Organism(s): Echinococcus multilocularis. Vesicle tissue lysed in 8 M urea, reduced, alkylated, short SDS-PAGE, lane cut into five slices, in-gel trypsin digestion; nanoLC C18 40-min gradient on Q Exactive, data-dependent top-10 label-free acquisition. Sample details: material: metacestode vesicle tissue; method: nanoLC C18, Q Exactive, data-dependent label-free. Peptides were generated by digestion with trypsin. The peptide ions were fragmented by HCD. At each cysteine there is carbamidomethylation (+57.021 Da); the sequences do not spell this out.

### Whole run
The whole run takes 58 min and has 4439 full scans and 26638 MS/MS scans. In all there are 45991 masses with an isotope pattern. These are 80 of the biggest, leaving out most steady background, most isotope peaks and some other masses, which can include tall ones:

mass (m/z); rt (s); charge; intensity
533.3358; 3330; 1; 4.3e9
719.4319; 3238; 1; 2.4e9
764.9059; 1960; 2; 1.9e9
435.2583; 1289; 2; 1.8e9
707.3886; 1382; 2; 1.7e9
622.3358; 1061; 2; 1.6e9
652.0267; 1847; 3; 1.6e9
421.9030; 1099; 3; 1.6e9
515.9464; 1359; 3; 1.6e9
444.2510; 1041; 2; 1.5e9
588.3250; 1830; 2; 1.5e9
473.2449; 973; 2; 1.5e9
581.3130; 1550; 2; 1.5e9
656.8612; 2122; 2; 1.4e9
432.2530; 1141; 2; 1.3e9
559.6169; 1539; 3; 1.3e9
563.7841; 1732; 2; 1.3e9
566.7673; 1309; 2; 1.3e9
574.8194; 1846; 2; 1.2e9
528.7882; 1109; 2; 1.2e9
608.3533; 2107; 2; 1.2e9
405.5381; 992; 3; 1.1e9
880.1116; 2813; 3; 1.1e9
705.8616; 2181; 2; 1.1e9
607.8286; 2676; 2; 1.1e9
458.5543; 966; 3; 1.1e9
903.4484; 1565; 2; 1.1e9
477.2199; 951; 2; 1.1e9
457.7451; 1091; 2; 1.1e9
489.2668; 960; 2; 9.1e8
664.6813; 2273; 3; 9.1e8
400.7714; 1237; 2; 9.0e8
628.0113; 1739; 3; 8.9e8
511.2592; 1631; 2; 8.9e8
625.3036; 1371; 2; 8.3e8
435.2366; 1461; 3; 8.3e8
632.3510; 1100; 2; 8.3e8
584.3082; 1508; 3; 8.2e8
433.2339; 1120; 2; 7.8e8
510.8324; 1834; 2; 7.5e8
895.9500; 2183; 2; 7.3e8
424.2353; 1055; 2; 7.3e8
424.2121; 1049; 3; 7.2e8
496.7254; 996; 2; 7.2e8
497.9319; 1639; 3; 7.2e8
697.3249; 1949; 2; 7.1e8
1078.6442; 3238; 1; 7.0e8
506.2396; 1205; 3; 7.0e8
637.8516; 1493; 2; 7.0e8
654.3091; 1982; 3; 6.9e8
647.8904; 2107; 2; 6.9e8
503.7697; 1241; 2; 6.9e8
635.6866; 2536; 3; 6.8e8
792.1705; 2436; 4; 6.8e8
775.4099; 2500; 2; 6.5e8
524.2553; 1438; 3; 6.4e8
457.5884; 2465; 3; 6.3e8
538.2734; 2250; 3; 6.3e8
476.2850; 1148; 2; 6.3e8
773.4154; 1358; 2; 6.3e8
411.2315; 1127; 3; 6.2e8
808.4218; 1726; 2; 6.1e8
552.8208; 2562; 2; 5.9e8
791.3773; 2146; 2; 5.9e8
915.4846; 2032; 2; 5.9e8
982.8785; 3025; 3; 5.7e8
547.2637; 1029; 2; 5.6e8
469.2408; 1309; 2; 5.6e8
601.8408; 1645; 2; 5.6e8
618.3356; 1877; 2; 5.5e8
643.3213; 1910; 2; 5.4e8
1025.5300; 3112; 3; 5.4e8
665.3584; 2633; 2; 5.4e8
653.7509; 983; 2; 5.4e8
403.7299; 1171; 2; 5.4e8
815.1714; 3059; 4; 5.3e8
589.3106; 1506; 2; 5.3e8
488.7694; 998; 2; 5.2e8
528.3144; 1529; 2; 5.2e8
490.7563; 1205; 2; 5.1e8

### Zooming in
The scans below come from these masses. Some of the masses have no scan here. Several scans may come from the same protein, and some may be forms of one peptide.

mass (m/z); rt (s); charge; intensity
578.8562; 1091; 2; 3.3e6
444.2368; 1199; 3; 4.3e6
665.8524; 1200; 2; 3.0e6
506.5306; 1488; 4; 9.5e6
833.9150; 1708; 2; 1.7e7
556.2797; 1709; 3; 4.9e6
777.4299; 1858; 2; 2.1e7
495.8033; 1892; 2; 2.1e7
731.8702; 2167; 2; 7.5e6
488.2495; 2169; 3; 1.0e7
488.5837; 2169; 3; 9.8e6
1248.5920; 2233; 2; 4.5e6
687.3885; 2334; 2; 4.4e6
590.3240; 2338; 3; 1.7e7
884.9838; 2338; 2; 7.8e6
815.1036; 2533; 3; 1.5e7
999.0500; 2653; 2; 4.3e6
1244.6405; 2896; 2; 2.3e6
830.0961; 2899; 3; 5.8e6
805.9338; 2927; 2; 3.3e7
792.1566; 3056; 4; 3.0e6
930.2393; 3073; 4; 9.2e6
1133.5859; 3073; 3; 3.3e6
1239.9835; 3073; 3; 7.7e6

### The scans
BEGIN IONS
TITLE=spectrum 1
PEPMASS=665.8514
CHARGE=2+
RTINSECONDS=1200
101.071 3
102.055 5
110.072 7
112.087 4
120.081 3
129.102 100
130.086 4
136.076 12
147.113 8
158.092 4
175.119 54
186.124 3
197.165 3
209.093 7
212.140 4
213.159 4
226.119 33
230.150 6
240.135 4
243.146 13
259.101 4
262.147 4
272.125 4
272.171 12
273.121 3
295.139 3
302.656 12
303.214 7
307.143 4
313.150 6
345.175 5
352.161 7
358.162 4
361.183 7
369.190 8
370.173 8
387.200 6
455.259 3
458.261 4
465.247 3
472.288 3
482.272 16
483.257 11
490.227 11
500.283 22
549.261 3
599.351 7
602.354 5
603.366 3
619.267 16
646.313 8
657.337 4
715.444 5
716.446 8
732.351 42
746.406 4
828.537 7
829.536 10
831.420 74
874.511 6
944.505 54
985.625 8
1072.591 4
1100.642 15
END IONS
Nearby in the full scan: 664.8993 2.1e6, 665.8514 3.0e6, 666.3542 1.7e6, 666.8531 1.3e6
Peak labels:
175.119: y1
361.183: y3
490.227: y4
619.267: y5
732.351: y6
831.420: y7
944.505: y8
1072.591: y9
259.101: b3
387.200: b4
500.283: b5
599.351: b6
158.092: y1-NH3
273.121: y2-NH3
369.190: b4-H2O
370.173: b4-NH3
482.272: b5-H2O
483.257: b5-NH3
472.288: a5
657.337: parent-NH3^2+
213.159: int. LV
243.146: int. NK
102.055: E immonium
112.087: R-NH3 immonium
Possible sequences:
- GSNKLVLEEADR 99%
From: T-complex protein 1 subunit delta (EmuJ_000909400, A0A068YGI4)

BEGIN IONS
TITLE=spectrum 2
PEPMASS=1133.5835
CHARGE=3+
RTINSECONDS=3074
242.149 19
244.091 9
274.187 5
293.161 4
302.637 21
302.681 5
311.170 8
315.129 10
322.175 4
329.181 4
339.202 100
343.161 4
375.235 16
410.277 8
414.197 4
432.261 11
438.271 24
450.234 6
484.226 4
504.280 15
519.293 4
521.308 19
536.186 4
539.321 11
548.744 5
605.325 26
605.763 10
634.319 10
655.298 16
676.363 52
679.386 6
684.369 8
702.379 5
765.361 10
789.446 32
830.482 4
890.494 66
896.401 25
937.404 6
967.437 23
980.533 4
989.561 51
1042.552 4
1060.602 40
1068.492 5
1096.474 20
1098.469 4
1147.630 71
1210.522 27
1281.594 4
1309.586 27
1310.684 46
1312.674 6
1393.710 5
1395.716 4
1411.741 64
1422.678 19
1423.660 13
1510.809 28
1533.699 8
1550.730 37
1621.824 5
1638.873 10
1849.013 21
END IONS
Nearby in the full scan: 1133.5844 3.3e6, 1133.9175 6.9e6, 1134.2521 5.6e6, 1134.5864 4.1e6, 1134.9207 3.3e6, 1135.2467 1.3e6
Peak labels:
274.187: y2
375.235: y3
504.280: y4
605.325: y5
676.363: y6
789.446: y7
890.494: y8
989.561: y9
1060.602: y10
1147.630: y11
1310.684: y12
1411.741: y13
1510.809: y14
1638.873: y15
1849.013: y17
432.261: b4
519.293: b5
634.319: b6
765.361: b7
896.401: b8
967.437: b9
484.226: b9^2+
1096.474: b10
548.744: b10^2+
1210.522: b11
605.763: b11^2+
1309.586: b12
655.298: b12^2+
1422.678: b13
1550.730: b14
980.533: y18-NH3^2+
1533.699: b14-NH3
1281.594: a12
242.149: int. LQ
244.091: int. EN
311.170: int. QVT-H2O
315.129: int. AEN
329.181: int. QVT
339.202: int. LQP
343.161: int. ENV
414.197: int. AENV
438.271: int. VLQP
539.321: int. PLQVT
702.379: int. PLQVTY
Possible sequences:
- KGFVSDMMAENVLQPLQVTYSAVTLATETVR 99%
From: T-complex protein 1 subunit delta (EmuJ_000909400, A0A068YGI4)

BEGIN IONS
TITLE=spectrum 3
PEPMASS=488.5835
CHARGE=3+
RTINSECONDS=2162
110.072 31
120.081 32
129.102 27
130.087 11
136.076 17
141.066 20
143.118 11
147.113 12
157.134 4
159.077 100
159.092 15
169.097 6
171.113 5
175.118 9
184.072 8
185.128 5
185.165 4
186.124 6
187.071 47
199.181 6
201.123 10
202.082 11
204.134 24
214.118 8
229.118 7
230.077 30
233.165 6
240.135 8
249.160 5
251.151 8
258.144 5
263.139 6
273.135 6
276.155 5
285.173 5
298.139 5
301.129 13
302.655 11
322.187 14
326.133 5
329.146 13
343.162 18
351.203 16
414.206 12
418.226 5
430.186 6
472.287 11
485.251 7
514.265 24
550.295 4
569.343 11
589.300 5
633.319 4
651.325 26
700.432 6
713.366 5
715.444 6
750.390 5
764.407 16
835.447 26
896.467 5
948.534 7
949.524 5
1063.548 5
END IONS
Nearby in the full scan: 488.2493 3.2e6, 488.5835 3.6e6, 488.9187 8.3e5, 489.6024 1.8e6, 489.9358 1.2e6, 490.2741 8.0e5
Peak labels:
147.113: y1
204.134: y2
351.203: y3
514.265: y4
651.325: y5
764.407: y6
835.447: y7
418.226: y7^2+
948.534: y8
1063.548: y9
589.300: y10^2+
187.071: b2
129.102: y1-H2O
130.087: y1-NH3
186.124: y2-H2O
159.077: a2
258.144: a3
143.118: int. AV-CO
157.134: int. LA-CO
171.113: int. AV
185.128: int. LA
201.123: int. DL-CO
202.082: int. ND-CO
214.118: int. VN
229.118: int. DL
230.077: int. ND
251.151: int. LH
273.135: int. HY-CO
301.129: int. HY
322.187: int. ALH
329.146: int. VND
343.162: int. NDL
485.251: int. ALHY
110.072: H immonium
120.081: F immonium
136.076: Y immonium
Possible sequences:
- DAVNDLALHYFGK as its M+1 isotope 99%
From: T-complex protein 1 subunit delta (EmuJ_000909400, A0A068YGI4)

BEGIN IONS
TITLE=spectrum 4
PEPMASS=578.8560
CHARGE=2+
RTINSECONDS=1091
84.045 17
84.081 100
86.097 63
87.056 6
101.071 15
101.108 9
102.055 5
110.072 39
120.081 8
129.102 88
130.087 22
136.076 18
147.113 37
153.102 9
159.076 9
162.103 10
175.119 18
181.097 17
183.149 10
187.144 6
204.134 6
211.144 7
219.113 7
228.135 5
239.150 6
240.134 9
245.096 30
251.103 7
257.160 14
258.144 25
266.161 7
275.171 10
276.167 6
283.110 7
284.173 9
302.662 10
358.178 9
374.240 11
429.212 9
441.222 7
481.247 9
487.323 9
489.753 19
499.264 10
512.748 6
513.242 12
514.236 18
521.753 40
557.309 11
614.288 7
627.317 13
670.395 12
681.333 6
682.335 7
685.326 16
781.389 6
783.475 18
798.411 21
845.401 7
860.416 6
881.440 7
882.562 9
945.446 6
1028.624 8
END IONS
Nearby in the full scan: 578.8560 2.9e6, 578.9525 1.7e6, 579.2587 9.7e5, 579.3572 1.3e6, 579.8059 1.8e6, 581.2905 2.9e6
Peak labels:
147.113: y1
275.171: y2
374.240: y3
487.323: y4
1028.624: y10
557.309: b6
670.395: b7
783.475: b8
129.102: y1-H2O
130.087: y1-NH3
257.160: y2-H2O
258.144: y2-NH3
101.108: a1
84.045: Q-NH3 immonium
84.081: K-NH3 immonium
86.097: L/I immonium
87.056: N immonium
101.071: Q immonium
Possible sequences:
- KSGANVILVQK 99%
From: T-complex protein 1 subunit delta (EmuJ_000909400, A0A068YGI4)
Likely also present: IPM[+15.9949]LADTNHK (2+), giving b2 211.144, y2 284.173, b3 358.178, y4 499.264, y5 614.288, y6 685.326, y7 798.411, y8 945.446

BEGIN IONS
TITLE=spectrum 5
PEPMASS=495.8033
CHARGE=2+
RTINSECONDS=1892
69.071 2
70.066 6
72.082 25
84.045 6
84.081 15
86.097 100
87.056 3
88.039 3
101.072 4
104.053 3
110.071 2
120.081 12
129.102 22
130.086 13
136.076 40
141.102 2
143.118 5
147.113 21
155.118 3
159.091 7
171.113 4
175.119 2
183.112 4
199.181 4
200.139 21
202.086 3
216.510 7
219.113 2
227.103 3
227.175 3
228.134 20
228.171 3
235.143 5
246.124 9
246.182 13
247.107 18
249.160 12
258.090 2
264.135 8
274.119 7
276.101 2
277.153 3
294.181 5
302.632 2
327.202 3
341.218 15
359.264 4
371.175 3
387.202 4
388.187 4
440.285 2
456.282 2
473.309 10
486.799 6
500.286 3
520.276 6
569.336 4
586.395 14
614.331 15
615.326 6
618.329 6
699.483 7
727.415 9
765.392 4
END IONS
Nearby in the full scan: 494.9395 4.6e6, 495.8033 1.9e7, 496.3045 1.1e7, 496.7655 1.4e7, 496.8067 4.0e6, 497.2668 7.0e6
Peak labels:
147.113: y1
246.182: y2
359.264: y3
473.309: y4
586.395: y5
699.483: y6
129.102: y1-H2O
130.086: y1-NH3
228.171: y2-H2O
456.282: y4-NH3
274.119: b2-H2O
387.202: b3-H2O
388.187: b3-NH3
500.286: b4-H2O
614.331: b5-H2O
727.415: b6-H2O
101.072: a1
264.135: a2
486.799: parent-H2O^2+
199.181: int. IL-CO
200.139: int. LN-CO
227.175: int. IL
228.134: int. LN
249.160: int. YI-CO
277.153: int. YI
327.202: int. NIV
341.218: int. ILN
440.285: int. LNIV
72.082: V immonium
84.045: Q-NH3 immonium
84.081: K-NH3 immonium
86.097: L/I immonium
87.056: N immonium
136.076: Y immonium
Possible sequences:
- QYILNIVK 99%
From: T-complex protein 1 subunit delta (EmuJ_000909400, A0A068YGI4)

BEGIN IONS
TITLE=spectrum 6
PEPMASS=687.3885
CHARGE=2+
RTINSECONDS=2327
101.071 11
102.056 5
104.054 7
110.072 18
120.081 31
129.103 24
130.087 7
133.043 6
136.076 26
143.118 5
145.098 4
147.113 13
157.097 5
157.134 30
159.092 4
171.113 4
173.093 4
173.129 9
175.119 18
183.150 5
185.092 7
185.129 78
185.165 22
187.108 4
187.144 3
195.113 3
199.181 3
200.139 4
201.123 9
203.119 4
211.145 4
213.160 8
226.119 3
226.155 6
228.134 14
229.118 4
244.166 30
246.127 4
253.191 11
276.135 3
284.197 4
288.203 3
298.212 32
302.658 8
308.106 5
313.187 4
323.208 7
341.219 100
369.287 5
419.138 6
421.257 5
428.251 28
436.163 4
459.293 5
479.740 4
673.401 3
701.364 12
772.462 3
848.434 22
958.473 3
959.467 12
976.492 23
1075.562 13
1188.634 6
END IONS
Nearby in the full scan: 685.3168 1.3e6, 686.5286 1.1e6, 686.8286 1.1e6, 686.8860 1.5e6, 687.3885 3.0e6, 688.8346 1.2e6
Peak labels:
147.113: y1
244.166: y2
341.219: y3
428.251: y4
701.364: y6
848.434: y7
976.492: y8
1075.562: y9
185.129: b2
298.212: b3
129.103: y1-H2O
130.087: y1-NH3
226.155: y2-H2O
323.208: y3-H2O
958.473: y8-H2O
959.467: y8-NH3
479.740: y8-H2O^2+
157.134: a2
157.097: int. SP-CO
173.129: int. IS-CO
185.092: int. SP
185.165: int. LV-CO
195.113: int. PP
200.139: int. VQ-CO
201.123: int. IS
213.160: int. LV
228.134: int. VQ
276.135: int. QF
284.197: int. ALV
308.106: int. FC
436.163: int. QFC
101.071: Q immonium
120.081: F immonium
133.043: C(cam) immonium
Possible sequences:
- IALVQFCISPPK as its M+1 isotope 99%
From: T-complex protein 1 subunit delta (EmuJ_000909400, A0A068YGI4)

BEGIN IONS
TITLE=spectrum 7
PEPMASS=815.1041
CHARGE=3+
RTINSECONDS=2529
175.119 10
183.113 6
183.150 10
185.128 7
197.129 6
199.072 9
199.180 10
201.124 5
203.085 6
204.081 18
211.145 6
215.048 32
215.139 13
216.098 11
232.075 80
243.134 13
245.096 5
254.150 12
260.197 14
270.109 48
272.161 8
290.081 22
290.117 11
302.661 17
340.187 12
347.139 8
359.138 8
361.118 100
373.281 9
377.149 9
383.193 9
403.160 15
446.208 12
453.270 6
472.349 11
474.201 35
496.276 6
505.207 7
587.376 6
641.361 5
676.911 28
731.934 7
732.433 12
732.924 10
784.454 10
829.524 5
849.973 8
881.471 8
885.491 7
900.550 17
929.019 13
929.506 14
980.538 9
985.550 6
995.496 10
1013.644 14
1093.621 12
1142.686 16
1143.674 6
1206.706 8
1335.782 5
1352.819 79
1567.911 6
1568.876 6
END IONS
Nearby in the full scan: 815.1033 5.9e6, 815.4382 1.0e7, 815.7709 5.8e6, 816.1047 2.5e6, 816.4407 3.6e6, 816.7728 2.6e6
Peak labels:
260.197: y2
373.281: y3
472.349: y4
587.376: y5
829.524: y7
900.550: y8
1013.644: y9
1142.686: y10
1352.819: y12
676.911: y12^2+
1567.911: y14
784.454: y14^2+
849.973: y15^2+
885.491: y16^2+
929.019: y17^2+
985.550: y18^2+
232.075: b2
361.118: b3
474.201: b4
1335.782: y12-NH3
731.934: y13-H2O^2+
732.433: y13-NH3^2+
204.081: a2
446.208: a4
183.113: int. IS-H2O
183.150: int. PI-CO
185.128: int. LA
201.124: int. IS
203.085: int. AM
211.145: int. PI
215.139: int. EI-CO
216.098: int. SQ
243.134: int. EI
254.150: int. ISA-H2O
272.161: int. ISA
290.081: int. CE
290.117: int. SAM
340.187: int. PIE
347.139: int. MSQ
377.149: int. SAMS
453.270: int. PIEL
Possible sequences:
- ACEIISAMSQPIELANKDVLLK 99%
From: T-complex protein 1 subunit delta (EmuJ_000909400, A0A068YGI4)

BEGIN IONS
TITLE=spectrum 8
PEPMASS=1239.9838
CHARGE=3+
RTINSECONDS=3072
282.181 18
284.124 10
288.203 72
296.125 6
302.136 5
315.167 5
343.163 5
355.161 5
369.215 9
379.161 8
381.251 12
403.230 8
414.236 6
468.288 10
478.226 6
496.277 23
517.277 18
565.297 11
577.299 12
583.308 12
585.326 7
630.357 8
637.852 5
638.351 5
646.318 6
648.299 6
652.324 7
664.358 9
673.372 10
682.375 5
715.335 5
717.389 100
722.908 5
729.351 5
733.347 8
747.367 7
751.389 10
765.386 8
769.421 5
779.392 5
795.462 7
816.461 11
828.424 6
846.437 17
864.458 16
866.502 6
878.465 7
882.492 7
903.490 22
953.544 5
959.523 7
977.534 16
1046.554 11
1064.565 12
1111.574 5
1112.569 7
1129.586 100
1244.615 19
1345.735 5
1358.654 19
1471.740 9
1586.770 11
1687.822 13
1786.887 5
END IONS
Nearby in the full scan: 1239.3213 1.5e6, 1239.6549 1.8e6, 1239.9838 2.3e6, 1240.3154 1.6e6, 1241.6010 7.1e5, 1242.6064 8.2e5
Peak labels:
288.203: y2
403.230: y3
517.277: y4
630.357: y5
717.389: y6
816.461: y7
903.490: y8
1129.586: y10
565.297: y10^2+
1244.615: y11
1358.654: y12
1471.740: y13
1586.770: y14
1687.822: y15
1786.887: y16
414.236: b4
577.299: b5
977.534: b9
1064.565: b10
1345.735: b13
1111.574: y10-H2O
1112.569: y10-NH3
646.318: b6-H2O
733.347: b7-H2O
846.437: b8-H2O
959.523: b9-H2O
1046.554: b10-H2O
282.181: int. PIA
284.124: int. VDS-H2O
302.136: int. VDS
315.167: int. VSQ
343.163: int. DLN
369.215: int. SPIA
379.161: int. SQY
381.251: int. PIAV
496.277: int. PIAVD
583.308: int. PIAVDS
Possible sequences:
- VVSQYSSILSPIAVDSVLAVTDLNDPESVSLNDIR as its M+2 isotope 99%
From: T-complex protein 1 subunit delta (EmuJ_000909400, A0A068YGI4)

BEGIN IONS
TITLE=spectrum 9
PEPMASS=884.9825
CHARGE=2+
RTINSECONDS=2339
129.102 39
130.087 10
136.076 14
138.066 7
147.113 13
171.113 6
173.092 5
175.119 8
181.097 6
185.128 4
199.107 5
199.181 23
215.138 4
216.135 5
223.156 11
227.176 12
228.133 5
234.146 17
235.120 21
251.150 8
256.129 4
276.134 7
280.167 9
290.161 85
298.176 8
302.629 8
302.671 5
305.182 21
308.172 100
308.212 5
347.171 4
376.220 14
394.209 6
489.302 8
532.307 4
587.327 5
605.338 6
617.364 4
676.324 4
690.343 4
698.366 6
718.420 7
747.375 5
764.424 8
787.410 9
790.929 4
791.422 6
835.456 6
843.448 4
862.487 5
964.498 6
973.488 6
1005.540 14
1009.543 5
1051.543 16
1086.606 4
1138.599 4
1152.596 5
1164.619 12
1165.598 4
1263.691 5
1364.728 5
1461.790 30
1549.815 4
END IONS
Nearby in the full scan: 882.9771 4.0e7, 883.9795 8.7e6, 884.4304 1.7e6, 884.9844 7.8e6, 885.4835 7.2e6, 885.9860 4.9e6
Peak labels:
147.113: y1
234.146: y2
305.182: y3
376.220: y4
489.302: y5
617.364: y6
764.424: y7
835.456: y8
964.498: y9
1051.543: y10
1164.619: y11
1263.691: y12
1364.728: y13
1461.790: y14
171.113: b2
308.172: b3
605.338: b6
718.420: b7
1005.540: b10
1152.596: b11
129.102: y1-H2O
130.087: y1-NH3
216.135: y2-H2O
790.929: y15-H2O^2+
791.422: y15-NH3^2+
290.161: b3-H2O
587.327: b6-H2O
181.097: int. PT-H2O
185.128: int. LA
199.107: int. PT
223.156: int. LH-CO
235.120: int. HP
251.150: int. LH
276.134: int. FQ
280.167: int. PTV-H2O
298.176: int. PTV
347.171: int. AFQ
Possible sequences:
- GLHPTVISEAFQLAASK 99%
From: T-complex protein 1 subunit delta (EmuJ_000909400, A0A068YGI4)

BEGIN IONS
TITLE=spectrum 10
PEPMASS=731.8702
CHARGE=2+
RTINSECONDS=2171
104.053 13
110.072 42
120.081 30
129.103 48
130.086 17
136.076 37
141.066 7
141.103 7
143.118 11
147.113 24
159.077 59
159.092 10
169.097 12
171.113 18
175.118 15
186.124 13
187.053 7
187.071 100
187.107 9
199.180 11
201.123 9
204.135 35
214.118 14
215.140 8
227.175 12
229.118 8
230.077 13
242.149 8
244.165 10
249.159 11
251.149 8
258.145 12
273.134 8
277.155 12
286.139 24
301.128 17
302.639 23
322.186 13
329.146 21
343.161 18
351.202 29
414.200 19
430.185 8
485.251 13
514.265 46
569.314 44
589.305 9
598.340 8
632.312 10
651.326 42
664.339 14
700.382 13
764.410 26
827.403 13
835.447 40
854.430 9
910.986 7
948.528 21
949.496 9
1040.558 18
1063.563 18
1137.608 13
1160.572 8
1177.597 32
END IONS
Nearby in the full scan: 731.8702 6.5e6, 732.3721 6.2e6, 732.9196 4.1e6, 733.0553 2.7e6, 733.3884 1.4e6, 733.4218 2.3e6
Peak labels:
147.113: y1
204.135: y2
351.202: y3
514.265: y4
651.326: y5
764.410: y6
835.447: y7
948.528: y8
1063.563: y9
1177.597: y10
589.305: y10^2+
187.071: b2
286.139: b3
129.103: y1-H2O
130.086: y1-NH3
186.124: y2-H2O
187.107: y2-NH3
1160.572: y10-NH3
159.077: a2
258.145: a3
143.118: int. AV-CO
171.113: int. AV
201.123: int. DL-CO
214.118: int. VN
229.118: int. DL
230.077: int. ND
251.149: int. LH
273.134: int. HY-CO
301.128: int. HY
322.186: int. ALH
329.146: int. VND
343.161: int. NDL
414.200: int. NDLA
485.251: int. ALHY
110.072: H immonium
120.081: F immonium
136.076: Y immonium
Possible sequences:
- DAVNDLALHYFGK 99%
From: T-complex protein 1 subunit delta (EmuJ_000909400, A0A068YGI4)

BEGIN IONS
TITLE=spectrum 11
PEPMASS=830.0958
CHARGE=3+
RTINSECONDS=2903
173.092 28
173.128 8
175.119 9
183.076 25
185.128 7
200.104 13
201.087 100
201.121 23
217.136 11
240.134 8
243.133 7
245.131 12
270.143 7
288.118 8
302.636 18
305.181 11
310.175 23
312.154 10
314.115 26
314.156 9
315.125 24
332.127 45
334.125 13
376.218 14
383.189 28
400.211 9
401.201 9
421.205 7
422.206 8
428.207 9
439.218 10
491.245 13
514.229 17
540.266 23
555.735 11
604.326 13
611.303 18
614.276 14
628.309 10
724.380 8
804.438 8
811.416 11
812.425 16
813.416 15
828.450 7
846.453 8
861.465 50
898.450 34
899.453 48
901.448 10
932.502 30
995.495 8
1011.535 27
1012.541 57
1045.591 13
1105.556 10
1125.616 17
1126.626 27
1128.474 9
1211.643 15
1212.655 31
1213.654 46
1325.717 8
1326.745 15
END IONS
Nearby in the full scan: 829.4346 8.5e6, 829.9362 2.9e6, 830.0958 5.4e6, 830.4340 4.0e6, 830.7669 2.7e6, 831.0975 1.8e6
Peak labels:
305.181: y3
376.218: y4
491.245: y5
604.326: y6
804.438: y8
861.465: y9
932.502: y10
1045.591: y11
200.104: b2
315.125: b3
428.207: b4
201.121: y2-NH3
1126.626: y12-H2O
183.076: b2-NH3
1128.474: b12-H2O
Possible sequences:
- AQDIEAGDGTTSVVVLAGSLLDASAK 90%
From: T-complex protein 1 subunit delta (EmuJ_000909400, A0A068YGI4)

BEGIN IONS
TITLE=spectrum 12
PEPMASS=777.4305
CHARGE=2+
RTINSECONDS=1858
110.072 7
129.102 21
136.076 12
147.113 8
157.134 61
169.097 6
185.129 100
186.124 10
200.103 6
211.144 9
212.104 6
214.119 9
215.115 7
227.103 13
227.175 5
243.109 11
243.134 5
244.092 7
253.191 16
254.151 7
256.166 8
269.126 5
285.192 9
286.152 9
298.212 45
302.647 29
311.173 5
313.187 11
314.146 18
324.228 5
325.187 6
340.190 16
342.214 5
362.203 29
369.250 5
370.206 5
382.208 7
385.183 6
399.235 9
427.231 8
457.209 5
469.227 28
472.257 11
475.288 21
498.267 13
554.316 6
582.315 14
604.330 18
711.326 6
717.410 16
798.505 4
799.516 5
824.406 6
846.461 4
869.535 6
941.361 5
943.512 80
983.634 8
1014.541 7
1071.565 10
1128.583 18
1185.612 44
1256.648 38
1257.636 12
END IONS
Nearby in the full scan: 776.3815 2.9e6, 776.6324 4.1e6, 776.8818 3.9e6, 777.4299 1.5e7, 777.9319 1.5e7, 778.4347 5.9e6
Peak labels:
147.113: y1
362.203: y3
475.288: y4
604.330: y5
717.410: y6
846.461: y7
943.512: y8
472.257: y8^2+
1014.541: y9
1071.565: y10
1128.583: y11
1185.612: y12
1256.648: y13
185.129: b2
298.212: b3
369.250: b4
129.102: y1-H2O
157.134: a2
169.097: int. AP
227.103: int. PE
227.175: int. LI
243.109: int. AGGG
243.134: int. EI
340.190: int. PEI
469.227: int. PEIE
582.315: int. PEIEI
Possible sequences:
- ALIAGGGAPEIEISQK 99%
From: T-complex protein 1 subunit delta (EmuJ_000909400, A0A068YGI4)

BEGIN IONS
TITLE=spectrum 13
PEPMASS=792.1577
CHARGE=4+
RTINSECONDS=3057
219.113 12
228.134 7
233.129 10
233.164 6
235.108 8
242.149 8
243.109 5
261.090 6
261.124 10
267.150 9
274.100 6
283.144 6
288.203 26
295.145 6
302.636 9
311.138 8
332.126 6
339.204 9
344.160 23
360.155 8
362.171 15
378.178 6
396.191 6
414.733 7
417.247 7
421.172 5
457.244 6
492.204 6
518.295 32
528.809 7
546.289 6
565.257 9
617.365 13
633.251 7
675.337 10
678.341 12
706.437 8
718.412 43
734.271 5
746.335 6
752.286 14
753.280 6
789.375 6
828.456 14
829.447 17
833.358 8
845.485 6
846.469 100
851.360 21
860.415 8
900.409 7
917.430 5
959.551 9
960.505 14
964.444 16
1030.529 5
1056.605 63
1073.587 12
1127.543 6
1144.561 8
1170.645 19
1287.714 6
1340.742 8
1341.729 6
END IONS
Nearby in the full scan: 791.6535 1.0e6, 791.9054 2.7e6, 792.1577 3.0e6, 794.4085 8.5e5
Peak labels:
288.203: y2
417.247: y3
518.295: y4
617.365: y5
718.412: y6
846.469: y7
959.551: y8
1056.605: y9
528.809: y9^2+
1170.645: y10
1340.742: y12
219.113: b2
421.172: b4
492.204: b5
752.286: b7
851.360: b8
964.444: b9
828.456: y7-H2O
829.447: y7-NH3
414.733: y7-H2O^2+
734.271: b7-H2O
833.358: b8-H2O
228.134: int. LN
233.129: int. PY-CO
235.108: int. FS
242.149: int. IQ
243.109: int. NAG
261.090: int. ME
261.124: int. PY
332.126: int. AME
339.204: int. PIQ
344.160: int. PYT-H2O
362.171: int. PYT
546.289: int. PYTLA
675.337: int. PYTLAE
Possible sequences:
- AFSDAMEVIPYTLAENAGLNPIQTVTELR as its M+2 isotope 98%
From: T-complex protein 1 subunit delta (EmuJ_000909400, A0A068YGI4)

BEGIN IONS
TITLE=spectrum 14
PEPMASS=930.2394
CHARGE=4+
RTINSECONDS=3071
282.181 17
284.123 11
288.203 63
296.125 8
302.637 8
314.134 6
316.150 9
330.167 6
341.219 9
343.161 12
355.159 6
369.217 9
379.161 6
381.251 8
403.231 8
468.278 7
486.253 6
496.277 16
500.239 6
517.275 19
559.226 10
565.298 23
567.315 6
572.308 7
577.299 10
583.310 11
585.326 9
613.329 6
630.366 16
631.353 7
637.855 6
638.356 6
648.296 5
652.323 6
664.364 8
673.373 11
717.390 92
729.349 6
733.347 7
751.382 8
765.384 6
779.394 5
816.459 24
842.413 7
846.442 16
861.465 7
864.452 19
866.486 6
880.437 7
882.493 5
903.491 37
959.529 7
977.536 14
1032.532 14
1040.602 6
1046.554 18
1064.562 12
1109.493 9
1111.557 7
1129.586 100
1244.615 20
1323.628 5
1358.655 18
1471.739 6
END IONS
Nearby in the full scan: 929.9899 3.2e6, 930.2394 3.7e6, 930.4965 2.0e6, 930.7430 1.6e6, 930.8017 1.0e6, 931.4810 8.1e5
Peak labels:
288.203: y2
403.231: y3
517.275: y4
717.390: y6
816.459: y7
903.491: y8
1032.532: y9
1129.586: y10
565.298: y10^2+
1244.615: y11
1358.655: y12
1471.739: y13
577.299: b5
864.452: b8
977.536: b9
1064.562: b10
613.329: y5-NH3
733.347: b7-H2O
846.442: b8-H2O
959.529: b9-H2O
1046.554: b10-H2O
282.181: int. PIA
296.125: int. PES-H2O
314.134: int. PES
316.150: int. VTD
330.167: int. TDL
343.161: int. DLN
369.217: int. SPIA
379.161: int. SQY
381.251: int. PIAV
496.277: int. PIAVD
500.239: int. PESVS
583.310: int. PIAVDS
Possible sequences:
- VVSQYSSILSPIAVDSVLAVTDLNDPESVSLNDIR as its M+2 isotope 90%
From: T-complex protein 1 subunit delta (EmuJ_000909400, A0A068YGI4)

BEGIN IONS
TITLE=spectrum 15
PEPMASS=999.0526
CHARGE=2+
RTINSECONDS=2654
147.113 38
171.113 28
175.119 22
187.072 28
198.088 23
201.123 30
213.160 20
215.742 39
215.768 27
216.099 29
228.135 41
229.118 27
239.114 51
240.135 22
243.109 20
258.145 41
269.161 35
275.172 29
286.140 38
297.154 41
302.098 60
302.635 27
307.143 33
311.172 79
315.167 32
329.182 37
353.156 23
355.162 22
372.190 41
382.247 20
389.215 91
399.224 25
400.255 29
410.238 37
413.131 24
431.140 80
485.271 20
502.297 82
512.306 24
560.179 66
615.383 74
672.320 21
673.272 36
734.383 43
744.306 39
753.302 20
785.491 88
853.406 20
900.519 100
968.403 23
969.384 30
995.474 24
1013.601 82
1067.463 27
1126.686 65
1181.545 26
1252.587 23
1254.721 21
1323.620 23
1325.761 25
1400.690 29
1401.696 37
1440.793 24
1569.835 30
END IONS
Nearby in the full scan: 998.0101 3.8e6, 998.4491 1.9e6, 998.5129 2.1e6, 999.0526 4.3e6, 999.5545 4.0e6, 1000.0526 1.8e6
Peak labels:
147.113: y1
275.172: y2
389.215: y3
502.297: y4
615.383: y5
785.491: y7
900.519: y8
1013.601: y9
1126.686: y10
1440.793: y13
1569.835: y14
171.113: b2
228.135: b3
329.182: b4
672.320: b7
258.145: y2-NH3
372.190: y3-NH3
485.271: y4-NH3
311.172: b4-H2O
410.238: b5-H2O
853.406: b9-H2O
187.072: int. DA
198.088: int. GGT-H2O
201.123: int. TV
216.099: int. GGT
229.118: int. VE
243.109: int. NQ
286.140: int. IDG
315.167: int. GGTV
399.224: int. LIDG
Possible sequences:
- LGGTVEDAQLIDGLLLNQK 99%
From: T-complex protein 1 subunit delta (EmuJ_000909400, A0A068YGI4)

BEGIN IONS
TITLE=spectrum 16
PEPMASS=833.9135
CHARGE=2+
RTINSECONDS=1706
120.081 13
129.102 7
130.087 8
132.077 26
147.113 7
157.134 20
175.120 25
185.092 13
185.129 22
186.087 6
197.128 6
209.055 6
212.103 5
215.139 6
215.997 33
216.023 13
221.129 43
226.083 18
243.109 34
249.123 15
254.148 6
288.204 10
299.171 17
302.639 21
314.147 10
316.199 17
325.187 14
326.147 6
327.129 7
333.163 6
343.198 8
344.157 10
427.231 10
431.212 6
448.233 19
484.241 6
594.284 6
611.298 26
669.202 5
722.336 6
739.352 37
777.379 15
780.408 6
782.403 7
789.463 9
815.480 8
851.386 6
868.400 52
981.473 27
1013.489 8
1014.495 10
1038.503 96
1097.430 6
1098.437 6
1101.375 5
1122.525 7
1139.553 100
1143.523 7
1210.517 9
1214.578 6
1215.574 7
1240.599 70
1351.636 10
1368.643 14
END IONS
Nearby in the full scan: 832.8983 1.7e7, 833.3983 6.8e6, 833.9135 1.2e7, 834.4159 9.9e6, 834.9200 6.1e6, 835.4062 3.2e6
Peak labels:
175.120: y1
288.204: y2
448.233: y3
611.298: y4
739.352: y5
868.400: y6
981.473: y7
1038.503: y8
1139.553: y9
1240.599: y10
777.379: y13^2+
185.129: b2
299.171: b3
427.231: b4
431.212: y3-NH3
722.336: y5-NH3
1122.525: y9-NH3
1351.636: y11-NH3
782.403: b8-NH3
157.134: a2
186.087: int. AN
243.109: int. NQ
314.147: int. ANQ
326.147: int. NQT-H2O
344.157: int. NQT
Possible sequences:
- LANQTTGLEQYCLR 99%
From: T-complex protein 1 subunit delta (EmuJ_000909400, A0A068YGI4)

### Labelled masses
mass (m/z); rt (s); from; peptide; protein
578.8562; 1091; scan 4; KSGANVILVQK; T-complex protein 1 subunit delta (A0A068YGI4)
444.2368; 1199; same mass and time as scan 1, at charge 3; GSNKLVLEEADR; T-complex protein 1 subunit delta (A0A068YGI4)
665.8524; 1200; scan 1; GSNKLVLEEADR; T-complex protein 1 subunit delta (A0A068YGI4)
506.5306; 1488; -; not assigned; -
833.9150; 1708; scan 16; LANQTTGLEQYCLR; T-complex protein 1 subunit delta (A0A068YGI4)
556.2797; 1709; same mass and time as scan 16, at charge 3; LANQTTGLEQYCLR; T-complex protein 1 subunit delta (A0A068YGI4)
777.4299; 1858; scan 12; ALIAGGGAPEIEISQK; T-complex protein 1 subunit delta (A0A068YGI4)
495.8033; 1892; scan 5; QYILNIVK; T-complex protein 1 subunit delta (A0A068YGI4)
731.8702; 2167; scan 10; DAVNDLALHYFGK; T-complex protein 1 subunit delta (A0A068YGI4)
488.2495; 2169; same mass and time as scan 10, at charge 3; DAVNDLALHYFGK; T-complex protein 1 subunit delta (A0A068YGI4)
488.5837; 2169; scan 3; DAVNDLALHYFGK as its M+1 isotope; T-complex protein 1 subunit delta (A0A068YGI4)
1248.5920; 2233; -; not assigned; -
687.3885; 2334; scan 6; IALVQFCISPPK as its M+1 isotope; T-complex protein 1 subunit delta (A0A068YGI4)
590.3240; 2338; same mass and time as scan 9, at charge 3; GLHPTVISEAFQLAASK; T-complex protein 1 subunit delta (A0A068YGI4)
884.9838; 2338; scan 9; GLHPTVISEAFQLAASK; T-complex protein 1 subunit delta (A0A068YGI4)
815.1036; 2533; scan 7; ACEIISAMSQPIELANKDVLLK; T-complex protein 1 subunit delta (A0A068YGI4)
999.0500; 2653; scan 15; LGGTVEDAQLIDGLLLNQK; T-complex protein 1 subunit delta (A0A068YGI4)
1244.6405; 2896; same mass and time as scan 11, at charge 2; AQDIEAGDGTTSVVVLAGSLLDASAK; T-complex protein 1 subunit delta (A0A068YGI4)
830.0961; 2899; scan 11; AQDIEAGDGTTSVVVLAGSLLDASAK; T-complex protein 1 subunit delta (A0A068YGI4)
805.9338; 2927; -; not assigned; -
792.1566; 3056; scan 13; AFSDAMEVIPYTLAENAGLNPIQTVTELR as its M+2 isotope; T-complex protein 1 subunit delta (A0A068YGI4)
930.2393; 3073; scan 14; VVSQYSSILSPIAVDSVLAVTDLNDPESVSLNDIR as its M+2 isotope; T-complex protein 1 subunit delta (A0A068YGI4)
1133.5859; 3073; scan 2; KGFVSDMMAENVLQPLQVTYSAVTLATETVR; T-complex protein 1 subunit delta (A0A068YGI4)
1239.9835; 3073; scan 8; VVSQYSSILSPIAVDSVLAVTDLNDPESVSLNDIR as its M+2 isotope; T-complex protein 1 subunit delta (A0A068YGI4)

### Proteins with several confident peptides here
- Scans 1, 2, 3, 4, 5, 6, 7, 8, 9, 10, 11, 12, 13, 14, 15 and 16: 14 peptides of T-complex protein 1 subunit delta (EmuJ_000909400, A0A068YGI4). These scans cover residues 85-110, 115-153, 163-197, 202-220, 235-246, 270-277, 281-291, 296-308, 380-391, 408-423, 427-469 and 485-515 of its 529 residues.